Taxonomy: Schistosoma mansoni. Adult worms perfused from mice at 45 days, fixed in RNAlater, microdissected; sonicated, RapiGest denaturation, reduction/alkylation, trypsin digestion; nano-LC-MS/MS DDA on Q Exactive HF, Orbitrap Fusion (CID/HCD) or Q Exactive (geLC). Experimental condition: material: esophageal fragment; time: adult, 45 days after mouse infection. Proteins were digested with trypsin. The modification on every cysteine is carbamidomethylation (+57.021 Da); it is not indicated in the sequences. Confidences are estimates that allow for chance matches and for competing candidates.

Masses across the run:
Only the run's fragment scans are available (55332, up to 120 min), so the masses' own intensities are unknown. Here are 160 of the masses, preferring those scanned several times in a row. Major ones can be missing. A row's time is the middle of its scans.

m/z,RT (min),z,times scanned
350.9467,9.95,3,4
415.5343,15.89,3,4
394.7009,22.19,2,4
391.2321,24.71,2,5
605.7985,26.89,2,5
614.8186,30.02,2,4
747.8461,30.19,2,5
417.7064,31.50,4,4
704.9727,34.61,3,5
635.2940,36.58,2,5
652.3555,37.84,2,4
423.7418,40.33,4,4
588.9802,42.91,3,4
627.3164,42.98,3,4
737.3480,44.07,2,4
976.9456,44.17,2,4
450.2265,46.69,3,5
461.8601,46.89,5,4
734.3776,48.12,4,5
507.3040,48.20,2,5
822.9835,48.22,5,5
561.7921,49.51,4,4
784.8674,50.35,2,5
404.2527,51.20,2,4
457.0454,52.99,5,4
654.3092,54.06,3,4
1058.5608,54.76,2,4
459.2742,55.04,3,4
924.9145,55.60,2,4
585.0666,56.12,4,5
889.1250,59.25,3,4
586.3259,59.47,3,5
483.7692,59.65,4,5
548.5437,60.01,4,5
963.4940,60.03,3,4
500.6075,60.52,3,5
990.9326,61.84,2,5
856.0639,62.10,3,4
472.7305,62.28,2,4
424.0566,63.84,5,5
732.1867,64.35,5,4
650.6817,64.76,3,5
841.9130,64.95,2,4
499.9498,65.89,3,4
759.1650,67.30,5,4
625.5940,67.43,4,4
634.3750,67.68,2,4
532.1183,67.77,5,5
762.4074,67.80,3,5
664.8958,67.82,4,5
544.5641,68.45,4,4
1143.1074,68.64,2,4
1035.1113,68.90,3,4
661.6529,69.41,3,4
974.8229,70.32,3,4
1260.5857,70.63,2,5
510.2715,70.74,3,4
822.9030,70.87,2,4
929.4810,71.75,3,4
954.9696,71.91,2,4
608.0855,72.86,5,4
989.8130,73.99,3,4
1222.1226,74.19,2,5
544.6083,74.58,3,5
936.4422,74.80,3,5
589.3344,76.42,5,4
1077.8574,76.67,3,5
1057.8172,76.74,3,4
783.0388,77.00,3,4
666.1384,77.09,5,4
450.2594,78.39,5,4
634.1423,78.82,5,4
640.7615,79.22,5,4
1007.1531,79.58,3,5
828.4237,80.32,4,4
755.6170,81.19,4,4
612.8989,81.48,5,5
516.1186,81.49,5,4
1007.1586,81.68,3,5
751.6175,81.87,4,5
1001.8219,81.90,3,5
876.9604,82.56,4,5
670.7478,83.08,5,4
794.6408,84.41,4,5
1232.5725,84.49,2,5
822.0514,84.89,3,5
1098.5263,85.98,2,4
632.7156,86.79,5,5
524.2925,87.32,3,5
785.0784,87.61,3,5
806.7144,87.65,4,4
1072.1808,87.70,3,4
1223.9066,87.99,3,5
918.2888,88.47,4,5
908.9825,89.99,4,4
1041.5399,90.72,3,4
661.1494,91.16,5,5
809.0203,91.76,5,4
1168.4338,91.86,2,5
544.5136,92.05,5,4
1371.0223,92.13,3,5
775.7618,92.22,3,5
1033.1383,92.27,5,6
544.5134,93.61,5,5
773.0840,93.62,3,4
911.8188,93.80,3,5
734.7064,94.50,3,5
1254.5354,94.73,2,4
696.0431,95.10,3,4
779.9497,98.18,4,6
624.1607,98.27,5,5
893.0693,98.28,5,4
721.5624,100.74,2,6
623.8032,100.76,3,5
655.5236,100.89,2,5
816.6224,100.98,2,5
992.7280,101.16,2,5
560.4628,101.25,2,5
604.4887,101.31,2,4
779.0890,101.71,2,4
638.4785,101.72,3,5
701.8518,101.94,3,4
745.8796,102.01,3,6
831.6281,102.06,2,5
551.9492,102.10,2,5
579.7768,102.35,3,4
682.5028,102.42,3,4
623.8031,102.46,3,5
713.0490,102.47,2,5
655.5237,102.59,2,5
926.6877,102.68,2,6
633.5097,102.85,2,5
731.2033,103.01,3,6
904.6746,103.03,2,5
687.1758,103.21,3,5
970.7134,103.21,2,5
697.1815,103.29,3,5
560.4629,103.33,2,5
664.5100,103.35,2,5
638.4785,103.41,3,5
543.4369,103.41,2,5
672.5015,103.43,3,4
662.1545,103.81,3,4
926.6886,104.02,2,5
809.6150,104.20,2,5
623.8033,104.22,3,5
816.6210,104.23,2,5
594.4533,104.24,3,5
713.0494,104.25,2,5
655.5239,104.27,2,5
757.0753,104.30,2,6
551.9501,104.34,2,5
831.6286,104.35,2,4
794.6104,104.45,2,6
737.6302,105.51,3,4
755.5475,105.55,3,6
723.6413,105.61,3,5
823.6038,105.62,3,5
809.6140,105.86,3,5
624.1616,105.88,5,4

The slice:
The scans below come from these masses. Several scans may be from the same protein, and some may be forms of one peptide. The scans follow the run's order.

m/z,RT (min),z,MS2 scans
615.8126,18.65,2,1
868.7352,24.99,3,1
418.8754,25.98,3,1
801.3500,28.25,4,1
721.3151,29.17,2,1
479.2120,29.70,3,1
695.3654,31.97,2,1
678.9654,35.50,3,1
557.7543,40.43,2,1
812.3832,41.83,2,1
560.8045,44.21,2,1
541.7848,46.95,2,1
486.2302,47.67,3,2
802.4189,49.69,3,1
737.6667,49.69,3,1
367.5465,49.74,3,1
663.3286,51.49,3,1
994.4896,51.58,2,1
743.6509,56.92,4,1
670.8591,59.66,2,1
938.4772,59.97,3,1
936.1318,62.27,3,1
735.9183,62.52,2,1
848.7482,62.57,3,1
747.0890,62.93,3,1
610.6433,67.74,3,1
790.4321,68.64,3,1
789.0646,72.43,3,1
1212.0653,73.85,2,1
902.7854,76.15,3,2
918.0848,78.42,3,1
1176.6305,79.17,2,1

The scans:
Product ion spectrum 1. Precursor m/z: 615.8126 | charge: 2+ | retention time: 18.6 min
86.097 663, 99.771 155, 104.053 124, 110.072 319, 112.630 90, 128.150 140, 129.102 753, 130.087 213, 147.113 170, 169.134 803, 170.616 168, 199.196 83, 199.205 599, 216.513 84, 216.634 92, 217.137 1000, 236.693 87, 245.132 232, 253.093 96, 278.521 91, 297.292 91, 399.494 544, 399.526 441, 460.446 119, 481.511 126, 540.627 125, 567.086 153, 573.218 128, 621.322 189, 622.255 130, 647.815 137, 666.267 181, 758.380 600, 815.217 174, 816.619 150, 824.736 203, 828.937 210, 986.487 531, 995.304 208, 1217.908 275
Peak annotations:
- Imm-L/I, 86.097
- Imm-M, 104.053
- Imm-H, 110.072
- y(1)-18, 129.102
- y(1)-17, 130.087
- y(1), 147.113
- a(2), 217.137
- b(2), 245.132
- y(6), 621.322
- y(7), 758.380
- y(9), 986.487
Putative peptide: IMLDHDSSGKK, probability 90%
Source protein: 40S ribosomal protein S3 (C4Q4Q6)

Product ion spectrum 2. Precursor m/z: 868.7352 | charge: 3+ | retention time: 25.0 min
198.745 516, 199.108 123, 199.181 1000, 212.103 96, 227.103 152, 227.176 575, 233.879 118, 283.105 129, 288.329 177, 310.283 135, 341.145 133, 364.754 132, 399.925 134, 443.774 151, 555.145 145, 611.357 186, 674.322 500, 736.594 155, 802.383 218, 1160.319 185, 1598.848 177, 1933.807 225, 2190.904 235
Peak annotations:
- int(PE-28), 199.108
- a(2), 199.181
- int(NP), 212.103
- int(PE), 227.103
- b(2), 227.176
- int(NPE), 341.145
- y(6), 674.322
- y(7), 802.383
- y(17)-17, 1933.807
Putative peptide: IINPESNTSSTETYQHQHSSTSR, probability 60%
Source protein: Phosphorylase b kinase regulatory subunit (A0A3Q0KPK2), if the peptide is right

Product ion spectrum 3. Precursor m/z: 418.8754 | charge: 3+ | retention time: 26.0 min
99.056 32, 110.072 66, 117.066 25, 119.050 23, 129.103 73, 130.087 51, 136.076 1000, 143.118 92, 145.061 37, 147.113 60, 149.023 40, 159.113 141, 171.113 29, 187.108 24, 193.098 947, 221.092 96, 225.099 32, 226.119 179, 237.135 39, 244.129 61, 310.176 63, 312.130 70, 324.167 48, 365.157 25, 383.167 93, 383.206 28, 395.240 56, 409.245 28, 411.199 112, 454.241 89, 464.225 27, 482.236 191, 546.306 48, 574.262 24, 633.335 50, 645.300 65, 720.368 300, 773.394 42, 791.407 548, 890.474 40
Peak annotations:
- Imm-H, 110.072
- int(GS-28), 117.066
- y(1)-18, 129.103
- y(1)-17, 130.087
- Imm-Y, 136.076
- int(VA-28), 143.118
- int(GS), 145.061
- y(1), 147.113
- int(SV-28), 159.113
- int(VA), 171.113
- int(SV), 187.108
- a(2), 193.098
- b(2), 221.092
- int(SH), 225.099
- int(GSV-18), 226.119
- int(HV), 237.135
- int(GSV), 244.129
- y(2), 310.176
- int(SSH), 312.130
- int(SHV), 324.167
- int(ASSH), 383.167
- y(3), 409.245
- int(SSHV), 411.199
- b(10)-18^2+, 464.225
- y(4), 546.306
- y(5), 633.335
- y(6), 720.368
- y(7)-18, 773.394
- y(7), 791.407
- y(8), 890.474
Putative peptide: GYGSVASSHVYK, probability 99%
Source protein: LIM zinc-binding domain-containing protein (c7454_g2_i1, A0A146MHL9)

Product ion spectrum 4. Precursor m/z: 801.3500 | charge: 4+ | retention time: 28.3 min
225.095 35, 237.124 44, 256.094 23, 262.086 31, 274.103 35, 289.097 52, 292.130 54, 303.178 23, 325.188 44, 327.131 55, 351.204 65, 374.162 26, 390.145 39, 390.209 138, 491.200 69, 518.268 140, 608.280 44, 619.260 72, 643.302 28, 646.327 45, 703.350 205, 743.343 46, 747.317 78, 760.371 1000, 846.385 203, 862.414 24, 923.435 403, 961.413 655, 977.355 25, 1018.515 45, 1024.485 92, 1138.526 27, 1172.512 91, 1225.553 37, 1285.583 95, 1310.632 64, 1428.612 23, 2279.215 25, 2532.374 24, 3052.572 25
Peak annotations:
- b(2), 225.095
- int(TC), 262.086
- int(CQ), 289.097
- y(2), 303.178
- int(PNI), 325.188
- int(DPN), 327.131
- b(6)^2+, 374.162
- int(TCQ), 390.145
- y(3), 390.209
- b(4), 491.200
- y(4), 518.268
- b(5), 619.260
- b(11)^2+, 643.302
- y(5), 646.327
- y(6), 703.350
- y(7)-17, 743.343
- b(6), 747.317
- y(7), 760.371
- b(7), 846.385
- y(8), 923.435
- b(8), 961.413
- y(9), 1024.485
- y(10), 1138.526
- b(10), 1172.512
- y(11), 1225.553
- b(11), 1285.583
Putative peptide: SHEHQQVDPNITCQTSDSNTYGGQQSQR, probability 99%
Source protein: Phosphorylase b kinase regulatory subunit (A0A3Q0KPK2)

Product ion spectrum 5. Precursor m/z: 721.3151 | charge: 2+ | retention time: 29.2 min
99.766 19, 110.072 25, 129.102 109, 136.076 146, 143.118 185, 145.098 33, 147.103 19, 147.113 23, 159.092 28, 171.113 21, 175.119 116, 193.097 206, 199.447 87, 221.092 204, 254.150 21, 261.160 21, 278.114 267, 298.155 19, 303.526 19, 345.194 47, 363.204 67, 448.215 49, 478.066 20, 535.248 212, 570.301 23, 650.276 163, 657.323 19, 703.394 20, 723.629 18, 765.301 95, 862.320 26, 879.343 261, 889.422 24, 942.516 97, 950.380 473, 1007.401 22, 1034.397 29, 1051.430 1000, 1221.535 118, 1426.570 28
Peak annotations:
- Imm-Y, 136.076
- int(GI-28), 143.118
- int(GI), 171.113
- y(1), 175.119
- a(2), 193.097
- b(2), 221.092
- b(3), 278.114
- y(4), 448.215
- y(5), 535.248
- y(6), 650.276
- y(7), 765.301
- y(8)-17, 862.320
- y(8), 879.343
- y(9), 950.380
- y(10)-17, 1034.397
- y(10), 1051.430
- y(12), 1221.535
Putative peptide: GYGITANDDSSGER, probability 99%
Source protein: Sly1-related (A0A3Q0KII1)

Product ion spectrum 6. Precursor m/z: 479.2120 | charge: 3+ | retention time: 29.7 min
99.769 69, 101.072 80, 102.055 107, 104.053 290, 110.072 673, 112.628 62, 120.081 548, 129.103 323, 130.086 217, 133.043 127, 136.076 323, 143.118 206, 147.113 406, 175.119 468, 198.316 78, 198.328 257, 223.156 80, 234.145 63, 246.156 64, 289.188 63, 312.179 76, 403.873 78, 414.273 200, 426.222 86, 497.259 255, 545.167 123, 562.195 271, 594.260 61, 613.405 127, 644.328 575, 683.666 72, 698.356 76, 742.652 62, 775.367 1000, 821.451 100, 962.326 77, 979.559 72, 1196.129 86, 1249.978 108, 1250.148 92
Peak annotations:
- Imm-E, 102.055
- Imm-M, 104.053
- Imm-H, 110.072
- Imm-F, 120.081
- a(1), 133.043
- y(1), 175.119
- y(2), 312.179
- y(3), 426.222
- y(4), 497.259
- b(5)-17, 545.167
- b(5), 562.195
- y(5), 644.328
- y(6), 775.367
Putative peptide: CSENAVMFANHR, probability 99%
Source protein: Heterogeneous nuclear ribonucleoprotein l (Hnrnp l), putative (C4QB35)

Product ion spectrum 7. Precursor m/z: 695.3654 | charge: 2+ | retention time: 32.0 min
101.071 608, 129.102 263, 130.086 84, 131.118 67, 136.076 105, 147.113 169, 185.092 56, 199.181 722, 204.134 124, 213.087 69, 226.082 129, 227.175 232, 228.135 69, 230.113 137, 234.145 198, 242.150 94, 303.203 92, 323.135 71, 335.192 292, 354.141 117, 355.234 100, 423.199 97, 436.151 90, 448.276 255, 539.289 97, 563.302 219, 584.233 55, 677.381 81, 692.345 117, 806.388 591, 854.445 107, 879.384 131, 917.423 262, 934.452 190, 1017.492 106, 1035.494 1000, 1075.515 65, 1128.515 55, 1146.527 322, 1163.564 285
Peak annotations:
- Imm-Q, 101.071
- y(1)-18, 129.102
- y(1)-17, 130.086
- y(1), 147.113
- a(2), 199.181
- b(2), 227.175
- int(QT), 230.113
- y(2), 234.145
- int(LQ), 242.150
- y(3), 335.192
- b(3), 355.234
- y(4), 448.276
- y(5), 563.302
- y(6), 692.345
- y(7), 806.388
- y(8)-17, 917.423
- y(8), 934.452
- y(9)-18, 1017.492
- y(9), 1035.494
- y(10)-17, 1146.527
Putative peptide: LLQTQNEDLTSK, probability 99%
Source protein: Phosphorylase b kinase regulatory subunit (A0A3Q0KPK2)

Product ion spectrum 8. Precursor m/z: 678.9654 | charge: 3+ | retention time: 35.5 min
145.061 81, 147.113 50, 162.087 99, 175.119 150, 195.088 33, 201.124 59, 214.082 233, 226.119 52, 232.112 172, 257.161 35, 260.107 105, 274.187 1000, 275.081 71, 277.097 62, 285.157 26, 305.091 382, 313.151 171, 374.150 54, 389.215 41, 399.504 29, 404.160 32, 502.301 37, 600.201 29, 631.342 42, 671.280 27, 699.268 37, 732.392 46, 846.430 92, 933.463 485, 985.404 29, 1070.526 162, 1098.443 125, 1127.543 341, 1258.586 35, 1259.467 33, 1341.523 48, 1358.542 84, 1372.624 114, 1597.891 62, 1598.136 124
Peak annotations:
- b(2), 145.061
- y(1), 175.119
- int(GH), 195.088
- int(CV-28), 232.112
- y(2)-17, 257.161
- int(CV), 260.107
- y(2), 274.187
- int(CN), 275.081
- a(3), 277.097
- b(3), 305.091
- int(VCN), 374.150
- y(3), 389.215
- b(4), 404.160
- y(4), 502.301
- y(5), 631.342
- y(6), 732.392
- y(7), 846.430
- y(8), 933.463
- y(9), 1070.526
- y(10), 1127.543
- y(11), 1258.586
- y(12), 1372.624
Putative peptide: SGCVVCNMGHSNTEIDVR, probability 99%
Source protein: Adenosylhomocysteinase (A0A3Q0KJH3)

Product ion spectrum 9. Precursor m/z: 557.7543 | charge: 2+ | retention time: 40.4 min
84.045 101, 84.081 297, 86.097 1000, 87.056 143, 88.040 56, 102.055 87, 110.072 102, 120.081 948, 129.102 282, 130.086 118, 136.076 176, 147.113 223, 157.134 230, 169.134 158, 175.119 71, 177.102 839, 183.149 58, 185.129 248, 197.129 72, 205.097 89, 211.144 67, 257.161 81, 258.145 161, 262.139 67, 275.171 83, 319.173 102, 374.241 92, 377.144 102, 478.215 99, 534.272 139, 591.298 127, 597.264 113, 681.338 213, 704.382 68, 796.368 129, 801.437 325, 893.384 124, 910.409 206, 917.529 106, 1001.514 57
Peak annotations:
- Imm-Q-17, 84.045
- Imm-K-17, 84.081
- Imm-N, 87.056
- Imm-D, 88.040
- Imm-F, 120.081
- y(1)-18, 129.102
- y(1)-17, 130.086
- y(1), 147.113
- a(2), 177.102
- b(2), 205.097
- y(2)-18, 257.161
- y(2)-17, 258.145
- y(2), 275.171
- y(3), 374.241
- int(FND), 377.144
- y(4), 534.272
- y(5), 681.338
- y(6), 796.368
- y(7)-17, 893.384
- y(7), 910.409
Putative peptide: GFNDFCVQK, probability 99%
Source protein: Adenosylhomocysteinase (A0A3Q0KJH3)
Likely co-fragmented peptide: IAEPLLTDDK (2+, m/z 557.80): b(2) 185.129, y(2) 262.139, y(4) 478.215, y(5) 591.298, y(6) 704.382, y(7) 801.437, y(9) 1001.514

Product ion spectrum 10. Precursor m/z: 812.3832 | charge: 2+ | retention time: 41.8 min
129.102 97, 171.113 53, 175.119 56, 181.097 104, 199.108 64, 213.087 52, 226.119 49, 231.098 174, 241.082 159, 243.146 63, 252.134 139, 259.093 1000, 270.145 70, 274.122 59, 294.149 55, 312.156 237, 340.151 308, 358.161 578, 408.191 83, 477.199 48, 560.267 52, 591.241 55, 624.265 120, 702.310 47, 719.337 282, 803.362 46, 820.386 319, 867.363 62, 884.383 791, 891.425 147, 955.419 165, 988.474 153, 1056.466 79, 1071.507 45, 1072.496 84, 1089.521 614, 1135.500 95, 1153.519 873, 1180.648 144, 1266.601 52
Peak annotations:
- int(PT-28), 171.113
- int(PT-18), 181.097
- int(PT), 199.108
- a(2), 231.098
- b(2)-18, 241.082
- int(NK), 243.146
- int(PTA-18), 252.134
- b(2), 259.093
- int(PTA), 270.145
- y(2), 294.149
- b(3)-18, 340.151
- b(3), 358.161
- y(3), 408.191
- int(PYSE), 477.199
- y(5)-64, 560.267
- int(PYSEN), 591.241
- y(5), 624.265
- int(PYSENK), 719.337
- y(7)-64, 820.386
- y(7)-17, 867.363
- y(7), 884.383
- y(8)-64, 891.425
- y(8), 955.419
- y(9), 1056.466
- y(10)-64, 1089.521
- y(10)-18, 1135.500
- y(10), 1153.519
- y(11), 1266.601
Putative peptide: EEVLPTAPYSENKM[Oxidation], probability 99%
Source protein: 40S ribosomal protein S3 (C4Q4Q6)

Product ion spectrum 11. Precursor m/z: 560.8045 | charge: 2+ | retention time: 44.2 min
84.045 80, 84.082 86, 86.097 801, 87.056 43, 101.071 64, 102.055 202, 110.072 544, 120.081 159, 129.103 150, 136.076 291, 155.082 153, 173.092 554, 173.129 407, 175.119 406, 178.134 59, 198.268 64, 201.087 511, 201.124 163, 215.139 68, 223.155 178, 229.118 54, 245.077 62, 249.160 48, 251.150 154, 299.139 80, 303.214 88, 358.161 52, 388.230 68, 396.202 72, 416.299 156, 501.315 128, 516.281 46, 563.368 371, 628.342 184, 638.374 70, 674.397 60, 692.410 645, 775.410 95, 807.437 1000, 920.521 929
Peak annotations:
- Imm-E-18, 84.045
- Imm-K-17, 84.082
- Imm-L/I, 86.097
- Imm-E, 102.055
- Imm-F, 120.081
- a(2), 173.092
- y(1), 175.119
- b(2), 201.087
- int(LD-28), 201.124
- int(LD), 229.118
- int(DE), 245.077
- y(2), 303.214
- int(ELD), 358.161
- y(3), 416.299
- y(8)-18^2+, 516.281
- y(4), 563.368
- y(5)-18, 674.397
- y(5), 692.410
- y(6), 807.437
- y(7), 920.521
Putative peptide: AELDEFLKR, probability 99%
Source protein: 40S ribosomal protein S3 (C4Q4Q6)

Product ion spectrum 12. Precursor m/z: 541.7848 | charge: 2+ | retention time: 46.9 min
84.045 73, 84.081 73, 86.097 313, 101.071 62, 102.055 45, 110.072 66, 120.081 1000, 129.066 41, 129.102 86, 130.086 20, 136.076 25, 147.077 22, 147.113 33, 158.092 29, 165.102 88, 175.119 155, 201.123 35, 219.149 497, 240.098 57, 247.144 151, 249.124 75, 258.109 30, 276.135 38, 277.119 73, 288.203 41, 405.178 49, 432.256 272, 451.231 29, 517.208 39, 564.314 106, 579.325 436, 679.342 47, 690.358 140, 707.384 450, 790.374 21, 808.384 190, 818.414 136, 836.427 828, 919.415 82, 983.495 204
Peak annotations:
- Imm-E-18, 84.045
- Imm-L/I, 86.097
- Imm-Q, 101.071
- Imm-E, 102.055
- Imm-F, 120.081
- y(1)-17, 158.092
- y(1), 175.119
- int(SI), 201.123
- a(2), 219.149
- int(EQ-18), 240.098
- b(2), 247.144
- int(FE-28), 249.124
- int(EQ), 258.109
- int(QF), 276.135
- int(FE), 277.119
- y(2), 288.203
- int(FEQ), 405.178
- y(4), 432.256
- y(5), 579.325
- y(6)-17, 690.358
- y(6), 707.384
- y(7)-18, 818.414
- y(7), 836.427
- y(8), 983.495
Putative peptide: VFEQFGSIR, probability 99%
Source protein: Heterogeneous nuclear ribonucleoprotein l (Hnrnp l), putative (C4QB35)

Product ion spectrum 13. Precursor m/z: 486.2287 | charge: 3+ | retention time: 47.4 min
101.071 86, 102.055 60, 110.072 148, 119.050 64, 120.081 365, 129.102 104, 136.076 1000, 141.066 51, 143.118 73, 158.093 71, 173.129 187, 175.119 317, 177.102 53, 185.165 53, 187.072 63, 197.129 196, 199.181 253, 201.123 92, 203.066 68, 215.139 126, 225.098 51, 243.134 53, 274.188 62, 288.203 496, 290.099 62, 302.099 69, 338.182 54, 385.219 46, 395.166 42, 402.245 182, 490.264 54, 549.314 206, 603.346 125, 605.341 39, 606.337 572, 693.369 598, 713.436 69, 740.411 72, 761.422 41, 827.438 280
Peak annotations:
- Imm-Q, 101.071
- a(1), 102.055
- Imm-F, 120.081
- Imm-Y, 136.076
- y(1)-17, 158.093
- y(1), 175.119
- int(AD), 187.072
- a(2), 215.139
- b(2), 243.134
- y(2), 274.188
- int(ADD), 302.099
- y(6)-18^2+, 338.182
- y(3)-17, 385.219
- y(3), 402.245
- y(4), 549.314
- y(5), 606.337
- y(6), 693.369
Putative peptide: ELADDGYSGFQVR, probability 99%
Source protein: 40S ribosomal protein S3 (C4Q4Q6)

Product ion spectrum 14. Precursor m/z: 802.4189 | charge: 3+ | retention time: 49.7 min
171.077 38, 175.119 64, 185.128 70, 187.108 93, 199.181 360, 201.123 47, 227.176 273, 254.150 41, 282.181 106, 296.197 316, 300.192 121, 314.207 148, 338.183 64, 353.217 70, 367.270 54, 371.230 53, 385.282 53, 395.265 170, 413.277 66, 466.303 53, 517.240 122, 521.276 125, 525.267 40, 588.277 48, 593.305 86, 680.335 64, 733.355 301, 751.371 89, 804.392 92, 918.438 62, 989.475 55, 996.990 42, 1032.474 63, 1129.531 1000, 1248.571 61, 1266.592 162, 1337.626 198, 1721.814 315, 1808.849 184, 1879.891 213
Peak annotations:
- int(IA), 185.128
- int(SV), 187.108
- a(2), 199.181
- int(LS), 201.123
- b(2), 227.176
- int(LSV-18), 282.181
- b(3)-18, 296.197
- int(LSV), 300.192
- b(3), 314.207
- int(SVIA), 371.230
- a(4), 385.282
- b(4)-18, 395.265
- b(4), 413.277
- y(4), 521.276
- int(PSSIAH), 593.305
- y(6), 733.355
- y(7), 804.392
- y(8), 918.438
- y(19)^2+, 996.990
- y(9), 1032.474
- y(10), 1129.531
- y(11)-18, 1248.571
- y(11), 1266.592
- y(12), 1337.626
- y(16), 1721.814
- y(17), 1808.849
- y(18), 1879.891
Putative peptide: ILSVIASPSSIAHPNNAPDCTLK, probability 99%
Source protein: Transmembrane 9 superfamily member (A0A3Q0KRR9)

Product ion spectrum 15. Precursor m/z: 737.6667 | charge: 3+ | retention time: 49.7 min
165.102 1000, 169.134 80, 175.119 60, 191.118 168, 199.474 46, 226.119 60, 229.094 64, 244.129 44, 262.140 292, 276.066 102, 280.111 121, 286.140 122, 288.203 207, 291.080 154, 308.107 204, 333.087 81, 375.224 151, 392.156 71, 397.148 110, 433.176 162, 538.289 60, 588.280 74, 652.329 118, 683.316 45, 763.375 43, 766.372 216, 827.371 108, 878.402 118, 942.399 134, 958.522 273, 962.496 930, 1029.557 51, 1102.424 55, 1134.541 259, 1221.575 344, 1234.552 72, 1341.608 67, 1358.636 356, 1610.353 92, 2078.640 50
Peak annotations:
- int(NN), 229.094
- y(2)-18, 244.129
- y(2), 262.140
- int(CD), 276.066
- a(2), 280.111
- int(DGL), 286.140
- b(2), 308.107
- int(CDG), 333.087
- y(3), 375.224
- int(NNY), 392.156
- int(HSGD), 397.148
- int(DGLM[Oxidation]), 433.176
- y(4), 538.289
- int(PVNNY), 588.280
- y(5), 652.329
- y(6), 766.372
- y(8), 962.496
- y(10), 1134.541
- y(11), 1221.575
- y(12)-17, 1341.608
- y(12), 1358.636
Putative peptide: FCDGLM[Oxidation]IHSGDPVNNYIDK, probability 99%
Source protein: 40S ribosomal protein S3 (C4Q4Q6)

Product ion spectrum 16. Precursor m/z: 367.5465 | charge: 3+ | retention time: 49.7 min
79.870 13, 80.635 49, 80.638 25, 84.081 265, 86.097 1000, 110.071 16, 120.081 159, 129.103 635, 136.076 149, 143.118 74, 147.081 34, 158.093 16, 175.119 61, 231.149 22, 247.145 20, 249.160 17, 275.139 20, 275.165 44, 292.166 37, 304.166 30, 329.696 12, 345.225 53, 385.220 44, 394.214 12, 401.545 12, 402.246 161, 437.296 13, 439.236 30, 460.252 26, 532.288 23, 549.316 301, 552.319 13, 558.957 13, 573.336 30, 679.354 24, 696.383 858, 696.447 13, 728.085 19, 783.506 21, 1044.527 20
Peak annotations:
- Imm-K-17, 84.081
- Imm-L/I, 86.097
- Imm-F, 120.081
- Imm-Y, 136.076
- y(1)-17, 158.093
- y(1), 175.119
- a(2), 249.160
- y(5)^2+, 275.165
- int(YK), 292.166
- y(3), 345.225
- y(4)-17, 385.220
- y(4), 402.246
- int(YKF), 439.236
- y(5)-17, 532.288
- y(5), 549.316
- b(4), 552.319
- y(6)-17, 679.354
- y(6), 696.383
Putative peptide: IYKFFGGLR, probability 99%
Source protein: Transmembrane 9 superfamily member (A0A3Q0KRR9)

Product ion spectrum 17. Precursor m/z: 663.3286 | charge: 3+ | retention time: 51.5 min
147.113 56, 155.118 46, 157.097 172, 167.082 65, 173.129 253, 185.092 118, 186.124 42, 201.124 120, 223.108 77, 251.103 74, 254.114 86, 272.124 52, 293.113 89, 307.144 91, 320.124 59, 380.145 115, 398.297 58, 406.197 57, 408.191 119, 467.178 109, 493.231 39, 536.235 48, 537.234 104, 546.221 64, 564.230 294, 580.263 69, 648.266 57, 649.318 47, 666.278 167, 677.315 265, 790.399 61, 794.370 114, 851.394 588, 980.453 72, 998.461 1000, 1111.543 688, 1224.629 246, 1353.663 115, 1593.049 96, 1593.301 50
Peak annotations:
- y(1), 147.113
- int(SP-28), 157.097
- int(SP-18), 167.082
- a(2), 173.129
- int(SP), 185.092
- int(GK), 186.124
- b(2), 201.124
- int(SY-28), 223.108
- int(SY), 251.103
- int(SPS-18), 254.114
- int(SPS), 272.124
- int(YE), 293.113
- y(2), 307.144
- int(SYE), 380.145
- int(YEI), 406.197
- y(3), 408.191
- int(SSYE), 467.178
- int(SYEI), 493.231
- y(4), 537.234
- int(PSSYE), 564.230
- y(5)-18, 648.266
- y(5), 666.278
- int(PSSYEI), 677.315
- y(6), 794.370
- y(7), 851.394
- y(8)-18, 980.453
- y(8), 998.461
- y(9), 1111.543
- y(10), 1224.629
- y(11), 1353.663
Putative peptide: LSPSSYEIIFGKEETCK, probability 99%
Source protein: Transmembrane 9 superfamily member (A0A3Q0KRR9)

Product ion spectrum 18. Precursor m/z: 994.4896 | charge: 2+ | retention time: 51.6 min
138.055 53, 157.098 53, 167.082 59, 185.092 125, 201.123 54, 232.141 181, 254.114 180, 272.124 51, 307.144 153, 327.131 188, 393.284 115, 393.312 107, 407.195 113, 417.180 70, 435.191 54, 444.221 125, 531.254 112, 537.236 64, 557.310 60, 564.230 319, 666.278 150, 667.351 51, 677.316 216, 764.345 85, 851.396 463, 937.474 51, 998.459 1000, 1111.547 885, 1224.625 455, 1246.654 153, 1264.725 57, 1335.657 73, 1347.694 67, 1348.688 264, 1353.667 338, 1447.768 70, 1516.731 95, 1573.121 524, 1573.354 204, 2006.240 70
Same neutral mass as scan 17, at another charge and at about the same time. Shared peaks include that scan's y(2), y(4), y(5), y(7), y(8), y(9), y(10) and y(11).
Peak annotations:
- int(SP-28), 157.098
- int(SP-18), 167.082
- int(SP), 185.092
- b(2), 201.123
- int(SPS-18), 254.114
- int(SPS), 272.124
- y(2), 307.144
- int(PSSY), 435.191
- y(4), 537.236
- int(PSSYE), 564.230
- y(5), 666.278
- int(PSSYEI), 677.316
- b(7), 764.345
- y(7), 851.396
- y(8), 998.459
- y(9), 1111.547
- y(10), 1224.625
- y(11)-18, 1335.657
- y(11), 1353.667
- y(12), 1516.731
Putative peptide: LSPSSYEIIFGKEETCK, probability 99%
Source protein: Transmembrane 9 superfamily member (A0A3Q0KRR9)

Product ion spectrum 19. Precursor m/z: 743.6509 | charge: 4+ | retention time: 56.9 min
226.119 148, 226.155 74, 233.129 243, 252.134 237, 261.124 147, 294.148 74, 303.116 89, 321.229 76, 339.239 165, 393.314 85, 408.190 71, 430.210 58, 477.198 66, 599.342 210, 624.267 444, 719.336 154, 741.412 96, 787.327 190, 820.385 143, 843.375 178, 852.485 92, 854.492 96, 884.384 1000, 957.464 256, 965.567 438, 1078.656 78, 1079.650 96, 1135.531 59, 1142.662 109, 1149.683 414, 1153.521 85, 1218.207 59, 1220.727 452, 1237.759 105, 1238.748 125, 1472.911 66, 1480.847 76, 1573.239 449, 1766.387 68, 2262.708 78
Relative to scan 10, this peptide measures about 1347.82 Da heavier. Shared peaks include that scan's y(2), y(3), y(5), y(7) and y(10).
Peak annotations:
- b(2), 226.155
- int(PY-28), 233.129
- int(PY), 261.124
- y(2), 294.148
- b(3)-18, 321.229
- b(3), 339.239
- y(3), 408.190
- int(PYSE), 477.198
- y(5), 624.267
- int(PYSENK), 719.336
- y(6), 787.327
- y(7)-64, 820.385
- b(8), 852.485
- y(7), 884.384
- b(9), 965.567
- b(10), 1078.656
- b(11), 1149.683
- y(10), 1153.521
- b(12), 1220.727
Putative peptide: KPLPDTVTILAAKEEVLPTAPYSENKM[Oxidation], probability 99%
Source protein: 40S ribosomal protein S3 (C4Q4Q6)

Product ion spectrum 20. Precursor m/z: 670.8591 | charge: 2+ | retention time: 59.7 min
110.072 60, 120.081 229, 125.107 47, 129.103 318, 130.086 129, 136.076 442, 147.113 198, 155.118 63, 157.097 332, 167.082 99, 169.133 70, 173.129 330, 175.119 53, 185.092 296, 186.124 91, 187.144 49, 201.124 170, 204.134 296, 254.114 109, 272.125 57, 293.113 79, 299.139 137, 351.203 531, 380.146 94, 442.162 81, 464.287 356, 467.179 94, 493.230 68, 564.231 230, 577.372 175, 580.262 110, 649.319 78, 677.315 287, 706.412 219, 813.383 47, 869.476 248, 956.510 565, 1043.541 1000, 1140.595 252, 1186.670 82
Against scan 17, this peptide measures about 647.26 Da lighter. The peaks in common include that scan's b(2) and y(1). Shifted by that mass: that scan's y(7) to 204.134 (y(2) here), y(8) to 351.203 (y(3) here), y(9) to 464.287 (y(4) here), y(10) to 577.372 (y(5) here), y(11) to 706.412 (y(6) here).
Peak annotations:
- Imm-F, 120.081
- y(1)-18, 129.103
- y(1)-17, 130.086
- Imm-Y, 136.076
- y(1), 147.113
- int(SP-28), 157.097
- int(SP-18), 167.082
- a(2), 173.129
- int(SP), 185.092
- y(2)-18, 186.124
- b(2), 201.124
- y(2), 204.134
- int(SPS-18), 254.114
- int(SPS), 272.125
- int(YE), 293.113
- y(3), 351.203
- int(SYE), 380.146
- y(4), 464.287
- int(SSYE), 467.179
- int(SYEI), 493.230
- int(PSSYE), 564.231
- y(5), 577.372
- int(PSSYEI), 677.315
- y(6), 706.412
- y(7), 869.476
- y(8), 956.510
- y(9), 1043.541
- y(10), 1140.595
Putative peptide: LSPSSYEIIFGK, probability 99%
Source protein: Transmembrane 9 superfamily member (A0A3Q0KRR9)

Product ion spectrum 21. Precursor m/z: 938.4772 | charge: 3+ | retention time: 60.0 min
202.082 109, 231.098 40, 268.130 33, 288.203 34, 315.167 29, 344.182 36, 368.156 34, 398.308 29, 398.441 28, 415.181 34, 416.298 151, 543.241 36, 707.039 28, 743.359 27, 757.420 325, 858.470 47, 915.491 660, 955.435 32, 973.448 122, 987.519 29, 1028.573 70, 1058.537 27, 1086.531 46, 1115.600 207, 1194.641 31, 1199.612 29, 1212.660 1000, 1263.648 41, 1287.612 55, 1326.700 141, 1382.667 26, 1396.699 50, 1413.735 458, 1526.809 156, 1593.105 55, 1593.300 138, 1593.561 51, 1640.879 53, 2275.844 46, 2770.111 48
Peak annotations:
- b(2), 202.082
- int(TE), 231.098
- y(2), 288.203
- int(ISN), 315.167
- int(LTE), 344.182
- b(4)-18, 368.156
- int(PSTE), 415.181
- y(3), 416.298
- int(PSTEQ), 543.241
- y(6), 757.420
- y(7), 858.470
- y(8), 915.491
- y(9), 1028.573
- y(10), 1115.600
- y(11)-18, 1194.641
- y(11), 1212.660
- b(12), 1287.612
- y(12), 1326.700
- y(13)-17, 1396.699
- y(13), 1413.735
- y(14), 1526.809
Putative peptide: NSPSTEQSLTELISNPSIGTPEDKLR, probability 90%
Source protein: Sly1-related (A0A3Q0KII1)

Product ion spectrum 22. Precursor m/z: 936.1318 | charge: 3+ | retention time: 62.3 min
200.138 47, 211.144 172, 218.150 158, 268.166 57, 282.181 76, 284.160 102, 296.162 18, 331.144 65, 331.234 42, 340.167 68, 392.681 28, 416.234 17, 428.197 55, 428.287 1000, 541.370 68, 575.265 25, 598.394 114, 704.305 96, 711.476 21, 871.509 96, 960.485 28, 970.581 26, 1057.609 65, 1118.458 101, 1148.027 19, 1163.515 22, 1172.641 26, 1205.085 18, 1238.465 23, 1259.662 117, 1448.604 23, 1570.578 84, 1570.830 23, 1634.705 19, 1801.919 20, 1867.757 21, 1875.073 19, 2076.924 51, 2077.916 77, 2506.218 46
Peak annotations:
- y(2)-18, 200.138
- int(IP), 211.144
- y(2), 218.150
- int(PLG), 268.166
- int(PLA), 282.181
- b(3)-18, 284.160
- int(LGC), 331.144
- y(3), 331.234
- int(PLGC), 428.197
- y(4), 428.287
- y(5), 541.370
- int(PLGCF), 575.265
- y(6), 598.394
- int(PLGCFE), 704.305
- y(7), 711.476
- y(8), 871.509
- y(9), 970.581
- y(10), 1057.609
- y(11), 1172.641
- y(12), 1259.662
- y(17), 1801.919
- b(19)-18, 2077.916
Putative peptide: TSIPLGCFEGNQDKSDSVCLGIPLAK, probability 99%
Source protein: Transmembrane 9 superfamily member (A0A3Q0KRR9)

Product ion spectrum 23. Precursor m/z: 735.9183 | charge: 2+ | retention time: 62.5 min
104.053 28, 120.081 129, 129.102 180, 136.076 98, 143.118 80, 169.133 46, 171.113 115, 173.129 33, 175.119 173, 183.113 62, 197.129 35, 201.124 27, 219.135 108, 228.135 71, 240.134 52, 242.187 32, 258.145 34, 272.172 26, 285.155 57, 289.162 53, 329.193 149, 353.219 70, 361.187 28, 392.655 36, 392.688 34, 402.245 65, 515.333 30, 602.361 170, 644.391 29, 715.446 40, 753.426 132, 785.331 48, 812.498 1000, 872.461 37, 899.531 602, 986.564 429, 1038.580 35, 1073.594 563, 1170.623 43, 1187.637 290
Peak annotations:
- a(2), 143.118
- b(2), 171.113
- int(LS-28), 173.129
- y(1), 175.119
- int(LS-18), 183.113
- int(LS), 201.124
- int(LN), 228.135
- int(GLN), 285.155
- y(2), 289.162
- y(3), 402.245
- y(4), 515.333
- y(5), 602.361
- y(6), 715.446
- y(7), 812.498
- y(8), 899.531
- y(9), 986.564
- y(10), 1073.594
- y(11), 1187.637
Putative peptide: LGLNSSSPLSLLNR, probability 99%
Source protein: Sly1-related (A0A3Q0KII1)

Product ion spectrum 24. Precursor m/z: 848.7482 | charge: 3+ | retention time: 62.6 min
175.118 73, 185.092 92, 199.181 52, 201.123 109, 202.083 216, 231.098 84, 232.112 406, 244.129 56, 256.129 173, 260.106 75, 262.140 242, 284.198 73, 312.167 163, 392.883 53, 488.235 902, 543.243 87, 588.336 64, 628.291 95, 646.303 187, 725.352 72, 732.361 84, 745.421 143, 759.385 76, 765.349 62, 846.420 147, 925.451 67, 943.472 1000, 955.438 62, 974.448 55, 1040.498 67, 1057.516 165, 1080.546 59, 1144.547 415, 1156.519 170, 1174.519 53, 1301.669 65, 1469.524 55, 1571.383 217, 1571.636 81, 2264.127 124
Relative to scan 21, the neutral mass is about 269.19 Da lighter. The peaks in common include scan 21's b(2). Shifted by that mass: scan 21's y(6) to 488.235 (y(4) here), y(8) to 646.303 (y(6) here), y(9) to 759.385 (y(7) here), y(10) to 846.420 (y(8) here), y(11) to 943.472 (y(9) here).
Peak annotations:
- int(SP), 185.092
- int(SL), 201.123
- b(2), 202.083
- int(TE), 231.098
- y(2)-18, 244.129
- int(GTP), 256.129
- y(2), 262.140
- y(4), 488.235
- int(PSTEQ), 543.243
- y(6)-18, 628.291
- y(6), 646.303
- y(7), 759.385
- y(8), 846.420
- y(9), 943.472
- y(10)-17, 1040.498
- y(10), 1057.516
- y(11), 1144.547
- b(11)-18, 1156.519
- b(11), 1174.519
Putative peptide: NSPSTEQSLTELISNPSIGTPEDK, probability 90%
Source protein: Sly1-related (A0A3Q0KII1)

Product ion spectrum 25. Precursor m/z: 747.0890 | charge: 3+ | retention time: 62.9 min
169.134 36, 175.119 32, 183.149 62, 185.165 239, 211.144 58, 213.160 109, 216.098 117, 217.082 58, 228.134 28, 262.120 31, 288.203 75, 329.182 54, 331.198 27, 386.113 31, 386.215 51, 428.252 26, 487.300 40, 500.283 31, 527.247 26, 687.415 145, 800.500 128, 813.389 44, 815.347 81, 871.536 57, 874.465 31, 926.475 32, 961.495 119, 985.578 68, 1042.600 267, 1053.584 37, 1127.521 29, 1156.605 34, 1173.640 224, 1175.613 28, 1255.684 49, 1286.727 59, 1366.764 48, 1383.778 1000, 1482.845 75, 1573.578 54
Peak annotations:
- int(PL-28), 183.149
- a(2), 185.165
- int(PL), 211.144
- b(2), 213.160
- int(TN), 216.098
- int(SE), 217.082
- int(NL), 228.134
- int(ITN), 329.182
- y(3), 331.198
- b(4), 428.252
- y(4), 487.300
- y(6), 687.415
- y(7), 800.500
- y(8), 871.536
- y(9), 985.578
- y(10), 1042.600
- y(11)-17, 1156.605
- y(11), 1173.640
- y(12), 1286.727
- y(13)-17, 1366.764
- y(13), 1383.778
- y(14), 1482.845
Putative peptide: VITNLSEVPLMGNALSIRPSK, probability 99%
Source protein: Heterogeneous nuclear ribonucleoprotein l (Hnrnp l), putative (C4QB35)

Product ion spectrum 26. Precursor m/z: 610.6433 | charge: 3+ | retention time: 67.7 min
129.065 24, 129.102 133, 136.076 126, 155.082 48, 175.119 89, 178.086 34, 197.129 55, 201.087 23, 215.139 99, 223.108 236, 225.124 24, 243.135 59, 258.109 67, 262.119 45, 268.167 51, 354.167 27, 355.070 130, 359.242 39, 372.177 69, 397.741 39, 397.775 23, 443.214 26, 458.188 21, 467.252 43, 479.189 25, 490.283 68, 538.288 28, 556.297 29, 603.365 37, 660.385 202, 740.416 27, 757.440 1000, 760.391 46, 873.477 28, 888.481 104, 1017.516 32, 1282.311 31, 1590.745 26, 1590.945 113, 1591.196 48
Peak annotations:
- int(PG), 155.082
- y(1), 175.119
- int(AE), 201.087
- a(2), 215.139
- b(2)-18, 225.124
- b(2), 243.135
- int(EQ), 258.109
- int(PGL), 268.167
- b(3)-18, 354.167
- y(3), 359.242
- b(3), 372.177
- int(EIAE), 443.214
- int(AEQE), 458.188
- b(4)-18, 467.252
- y(4), 490.283
- b(5)-18, 538.288
- b(5), 556.297
- y(5), 603.365
- y(6), 660.385
- y(7)-17, 740.416
- y(7), 757.440
- y(8), 888.481
- y(9), 1017.516
Putative peptide: EIEIAEQEMPGLMALR, probability 99%
Source protein: Adenosylhomocysteinase (A0A3Q0KJH3)

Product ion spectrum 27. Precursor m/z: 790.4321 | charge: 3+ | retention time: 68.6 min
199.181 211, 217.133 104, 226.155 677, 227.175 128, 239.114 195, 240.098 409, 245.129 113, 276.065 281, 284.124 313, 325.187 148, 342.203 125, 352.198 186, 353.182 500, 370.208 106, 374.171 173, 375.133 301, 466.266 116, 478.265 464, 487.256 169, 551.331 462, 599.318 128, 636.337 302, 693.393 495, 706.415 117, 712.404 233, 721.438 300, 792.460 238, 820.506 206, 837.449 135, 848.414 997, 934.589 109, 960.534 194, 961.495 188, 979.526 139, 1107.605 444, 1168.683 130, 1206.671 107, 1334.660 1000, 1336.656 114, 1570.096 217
Peak annotations:
- int(LI-28), 199.181
- int(PF-28), 217.133
- int(PK), 226.155
- int(LI), 227.175
- b(2)-18, 239.114
- b(2)-17, 240.098
- int(PF), 245.129
- int(ILD), 342.203
- b(3)-18, 352.198
- b(3)-17, 353.182
- b(3), 370.208
- int(PFE), 374.171
- b(4)-17, 466.266
- y(4), 478.265
- int(PFEL), 487.256
- int(PKPFE), 599.318
- y(6), 636.337
- b(6)-18, 693.393
- int(PKPFEL), 712.404
- b(7)-18, 792.460
- y(8), 848.414
- y(9), 961.495
- y(12), 1334.660
Putative peptide: QQLILDVPKPFELPDGTPSFK, probability 90%
Source protein: Heterogeneous nuclear ribonucleoprotein l (Hnrnp l), putative (C4QB35)
Likely co-fragmented peptide: DCVVFAVENIVTSK (2+, m/z 790.90): b(2) 276.065, b(3) 375.133, y(9) 960.534, y(10) 1107.605, y(11) 1206.671

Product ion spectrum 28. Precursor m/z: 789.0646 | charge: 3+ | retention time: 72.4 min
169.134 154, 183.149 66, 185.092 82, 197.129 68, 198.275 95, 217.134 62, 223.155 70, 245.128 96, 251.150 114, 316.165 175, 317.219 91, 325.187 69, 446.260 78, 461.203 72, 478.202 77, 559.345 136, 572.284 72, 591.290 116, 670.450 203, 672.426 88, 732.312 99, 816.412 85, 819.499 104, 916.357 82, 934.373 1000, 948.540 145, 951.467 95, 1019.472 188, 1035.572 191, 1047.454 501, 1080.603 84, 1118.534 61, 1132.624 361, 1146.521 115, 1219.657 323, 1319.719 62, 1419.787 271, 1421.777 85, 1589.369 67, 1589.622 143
Peak annotations:
- int(SP), 185.092
- a(2), 223.155
- b(2), 251.150
- y(3), 317.219
- y(4), 446.260
- int(PSEF), 461.203
- y(5), 559.345
- b(5), 572.284
- y(6), 672.426
- b(6), 732.312
- y(7), 819.499
- b(8)-18, 916.357
- b(8), 934.373
- y(8), 948.540
- b(17)-18^2+, 951.467
- y(9), 1035.572
- b(9), 1047.454
- a(10), 1118.534
- y(10), 1132.624
- b(10), 1146.521
- y(11), 1219.657
Putative peptide: HITYGCSDLVSPSEFLLELGK, probability 99%
Source protein: Sly1-related (A0A3Q0KII1)

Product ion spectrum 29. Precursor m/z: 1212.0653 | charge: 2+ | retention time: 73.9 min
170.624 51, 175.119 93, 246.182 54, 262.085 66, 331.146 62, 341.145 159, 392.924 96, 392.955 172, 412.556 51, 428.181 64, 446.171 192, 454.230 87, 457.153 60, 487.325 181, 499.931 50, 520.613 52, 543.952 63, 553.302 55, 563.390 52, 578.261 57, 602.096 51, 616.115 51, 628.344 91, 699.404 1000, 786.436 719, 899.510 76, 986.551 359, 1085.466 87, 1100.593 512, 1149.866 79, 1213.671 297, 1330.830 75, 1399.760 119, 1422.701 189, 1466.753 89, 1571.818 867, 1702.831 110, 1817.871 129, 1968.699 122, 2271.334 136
Peak annotations:
- y(2), 246.182
- int(TC), 262.085
- int(CGL), 331.146
- int(PDQ), 341.145
- int(CGLD), 446.171
- int(PDQL), 454.230
- y(4), 487.325
- y(6), 699.404
- y(7), 786.436
- y(8), 899.510
- y(9), 986.551
- y(10), 1100.593
- y(11), 1213.671
- y(12), 1399.760
- y(16), 1817.871
Putative peptide: SSTCGLDSTDWLNSLSPDQLVK, probability 90%
Source protein: Phosphorylase b kinase regulatory subunit (A0A3Q0KPK2)

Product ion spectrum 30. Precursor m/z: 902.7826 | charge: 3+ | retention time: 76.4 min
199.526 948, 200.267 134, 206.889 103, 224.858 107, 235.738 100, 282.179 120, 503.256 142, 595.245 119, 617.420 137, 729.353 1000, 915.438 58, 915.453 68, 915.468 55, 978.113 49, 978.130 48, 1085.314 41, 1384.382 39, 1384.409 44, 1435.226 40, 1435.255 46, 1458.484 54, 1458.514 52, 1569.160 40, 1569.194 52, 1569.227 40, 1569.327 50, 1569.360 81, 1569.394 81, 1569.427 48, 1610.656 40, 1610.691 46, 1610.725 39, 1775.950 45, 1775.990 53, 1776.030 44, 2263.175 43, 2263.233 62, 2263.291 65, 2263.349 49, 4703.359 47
Peak annotations: -
Putative peptide: no reliable match

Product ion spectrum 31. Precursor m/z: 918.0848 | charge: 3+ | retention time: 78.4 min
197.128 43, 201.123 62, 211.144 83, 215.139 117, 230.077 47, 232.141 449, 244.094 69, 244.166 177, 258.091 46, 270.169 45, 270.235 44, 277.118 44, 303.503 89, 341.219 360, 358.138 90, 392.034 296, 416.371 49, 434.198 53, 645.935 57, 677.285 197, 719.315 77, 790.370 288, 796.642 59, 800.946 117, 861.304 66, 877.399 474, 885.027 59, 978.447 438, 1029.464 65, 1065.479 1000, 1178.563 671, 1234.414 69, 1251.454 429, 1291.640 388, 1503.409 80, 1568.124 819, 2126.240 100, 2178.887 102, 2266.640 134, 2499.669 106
Peak annotations:
- int(LS), 201.123
- int(PL), 211.144
- b(2), 230.077
- y(2), 232.141
- int(DQ), 244.094
- int(FE), 277.118
- b(3), 358.138
- y(4), 434.198
- y(6), 677.285
- y(7), 790.370
- b(7), 861.304
- y(8), 877.399
- y(9), 978.447
- y(10), 1065.479
- y(11), 1178.563
- b(10), 1251.454
- y(12), 1291.640
Putative peptide: NDQDSWDFENPLLLSTSLNESDGR, probability 99%
Source protein: Heterogeneous nuclear ribonucleoprotein l (Hnrnp l), putative (C4QB35)

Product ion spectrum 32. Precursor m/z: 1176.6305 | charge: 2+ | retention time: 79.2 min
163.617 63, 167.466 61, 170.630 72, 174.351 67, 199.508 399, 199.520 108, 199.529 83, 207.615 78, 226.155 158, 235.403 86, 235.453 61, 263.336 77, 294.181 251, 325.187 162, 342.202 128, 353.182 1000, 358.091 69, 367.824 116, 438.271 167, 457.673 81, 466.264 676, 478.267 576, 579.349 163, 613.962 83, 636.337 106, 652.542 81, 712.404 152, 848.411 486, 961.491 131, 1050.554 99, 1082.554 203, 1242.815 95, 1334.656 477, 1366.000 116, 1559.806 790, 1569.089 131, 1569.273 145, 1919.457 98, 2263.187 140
Compared with scan 27, the neutral mass is about 17.03 Da lighter. Shared peaks include scan 27's y(4), y(6), y(8), y(9) and y(12). Shifted by that mass: scan 27's b(3) to 353.182.
Peak annotations:
- int(PK), 226.155
- y(2), 294.181
- a(3), 325.187
- int(ILD), 342.202
- b(3), 353.182
- a(4), 438.271
- b(4), 466.264
- y(4), 478.267
- b(5), 579.349
- y(6), 636.337
- int(PKPFEL), 712.404
- y(8), 848.411
- y(9), 961.491
- y(12), 1334.656
- y(14), 1559.806
Putative peptide: [Gln->pyro-Glu]-QQLILDVPKPFELPDGTPSFK, probability 99%
Source protein: Heterogeneous nuclear ribonucleoprotein l (Hnrnp l), putative (C4QB35)

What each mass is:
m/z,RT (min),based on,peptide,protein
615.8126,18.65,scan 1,IMLDHDSSGKK,40S ribosomal protein S3 (C4Q4Q6)
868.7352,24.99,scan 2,IINPESNTSSTETYQHQHSSTSR (uncertain),"Phosphorylase b kinase regulatory subunit (A0A3Q0KPK2), if the peptide is right"
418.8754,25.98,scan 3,GYGSVASSHVYK,LIM zinc-binding domain-containing protein (A0A146MHL9)
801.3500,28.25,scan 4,SHEHQQVDPNITCQTSDSNTYGGQQSQR,Phosphorylase b kinase regulatory subunit (A0A3Q0KPK2)
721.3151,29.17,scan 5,GYGITANDDSSGER,Sly1-related (A0A3Q0KII1)
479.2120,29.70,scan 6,CSENAVMFANHR,"Heterogeneous nuclear ribonucleoprotein l (Hnrnp l), putative (C4QB35)"
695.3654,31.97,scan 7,LLQTQNEDLTSK,Phosphorylase b kinase regulatory subunit (A0A3Q0KPK2)
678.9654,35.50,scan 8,SGCVVCNMGHSNTEIDVR,Adenosylhomocysteinase (A0A3Q0KJH3)
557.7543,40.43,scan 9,GFNDFCVQK,Adenosylhomocysteinase (A0A3Q0KJH3)
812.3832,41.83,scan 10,EEVLPTAPYSENKM[Oxidation],40S ribosomal protein S3 (C4Q4Q6)
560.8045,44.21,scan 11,AELDEFLKR,40S ribosomal protein S3 (C4Q4Q6)
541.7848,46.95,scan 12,VFEQFGSIR,"Heterogeneous nuclear ribonucleoprotein l (Hnrnp l), putative (C4QB35)"
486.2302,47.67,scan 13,ELADDGYSGFQVR,40S ribosomal protein S3 (C4Q4Q6)
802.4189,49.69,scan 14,ILSVIASPSSIAHPNNAPDCTLK,Transmembrane 9 superfamily member (A0A3Q0KRR9)
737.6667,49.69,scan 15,FCDGLM[Oxidation]IHSGDPVNNYIDK,40S ribosomal protein S3 (C4Q4Q6)
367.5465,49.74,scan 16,IYKFFGGLR,Transmembrane 9 superfamily member (A0A3Q0KRR9)
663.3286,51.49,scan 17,LSPSSYEIIFGKEETCK,Transmembrane 9 superfamily member (A0A3Q0KRR9)
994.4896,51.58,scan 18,LSPSSYEIIFGKEETCK,Transmembrane 9 superfamily member (A0A3Q0KRR9)
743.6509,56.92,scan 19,KPLPDTVTILAAKEEVLPTAPYSENKM[Oxidation],40S ribosomal protein S3 (C4Q4Q6)
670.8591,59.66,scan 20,LSPSSYEIIFGK,Transmembrane 9 superfamily member (A0A3Q0KRR9)
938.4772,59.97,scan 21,NSPSTEQSLTELISNPSIGTPEDKLR,Sly1-related (A0A3Q0KII1)
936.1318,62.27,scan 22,TSIPLGCFEGNQDKSDSVCLGIPLAK,Transmembrane 9 superfamily member (A0A3Q0KRR9)
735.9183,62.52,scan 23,LGLNSSSPLSLLNR,Sly1-related (A0A3Q0KII1)
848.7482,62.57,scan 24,NSPSTEQSLTELISNPSIGTPEDK,Sly1-related (A0A3Q0KII1)
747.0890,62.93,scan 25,VITNLSEVPLMGNALSIRPSK,"Heterogeneous nuclear ribonucleoprotein l (Hnrnp l), putative (C4QB35)"
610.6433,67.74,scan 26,EIEIAEQEMPGLMALR,Adenosylhomocysteinase (A0A3Q0KJH3)
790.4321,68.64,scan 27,QQLILDVPKPFELPDGTPSFK,"Heterogeneous nuclear ribonucleoprotein l (Hnrnp l), putative (C4QB35)"
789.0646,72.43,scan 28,HITYGCSDLVSPSEFLLELGK,Sly1-related (A0A3Q0KII1)
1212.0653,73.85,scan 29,SSTCGLDSTDWLNSLSPDQLVK,Phosphorylase b kinase regulatory subunit (A0A3Q0KPK2)
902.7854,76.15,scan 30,unknown,-
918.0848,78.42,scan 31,NDQDSWDFENPLLLSTSLNESDGR,"Heterogeneous nuclear ribonucleoprotein l (Hnrnp l), putative (C4QB35)"
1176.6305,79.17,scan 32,[Gln->pyro-Glu]-QQLILDVPKPFELPDGTPSFK,"Heterogeneous nuclear ribonucleoprotein l (Hnrnp l), putative (C4QB35)"

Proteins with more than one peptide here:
- Scans 1, 10, 11, 13, 15 and 19: 6 peptides of 40S ribosomal protein S3 (C4Q4Q6). These scans cover residues 21-42, 154-172, 190-200 and 204-230 of its 230 residues.
- Scans 4, 7 and 29: 3 peptides of Phosphorylase b kinase regulatory subunit (A0A3Q0KPK2). These scans cover residues 768-779, 811-838 and 870-891 of its 1380 residues. Scan 2 may belong here too.
- Scans 5, 21, 23, 24 and 28: 5 peptides of Sly1-related (A0A3Q0KII1). These scans cover residues 221-248, 452-477 and 716-736 of its 741 residues.
- Scans 6, 12, 25, 27, 31 and 32: 5 peptides of Heterogeneous nuclear ribonucleoprotein l (Hnrnp l), putative (C4QB35). These scans cover residues 47-55, 83-94, 209-232 and 362-403 of its 544 residues.
- Scans 8, 9 and 26: 3 peptides of Adenosylhomocysteinase (A0A3Q0KJH3). These scans cover residues 148-156, 166-181 and 437-454 of its 577 residues.
- Scans 14, 16, 17, 18, 20 and 22: 5 peptides of Transmembrane 9 superfamily member (A0A3Q0KRR9). These scans cover residues 92-108, 160-185, 218-240 and 409-417 of its 651 residues.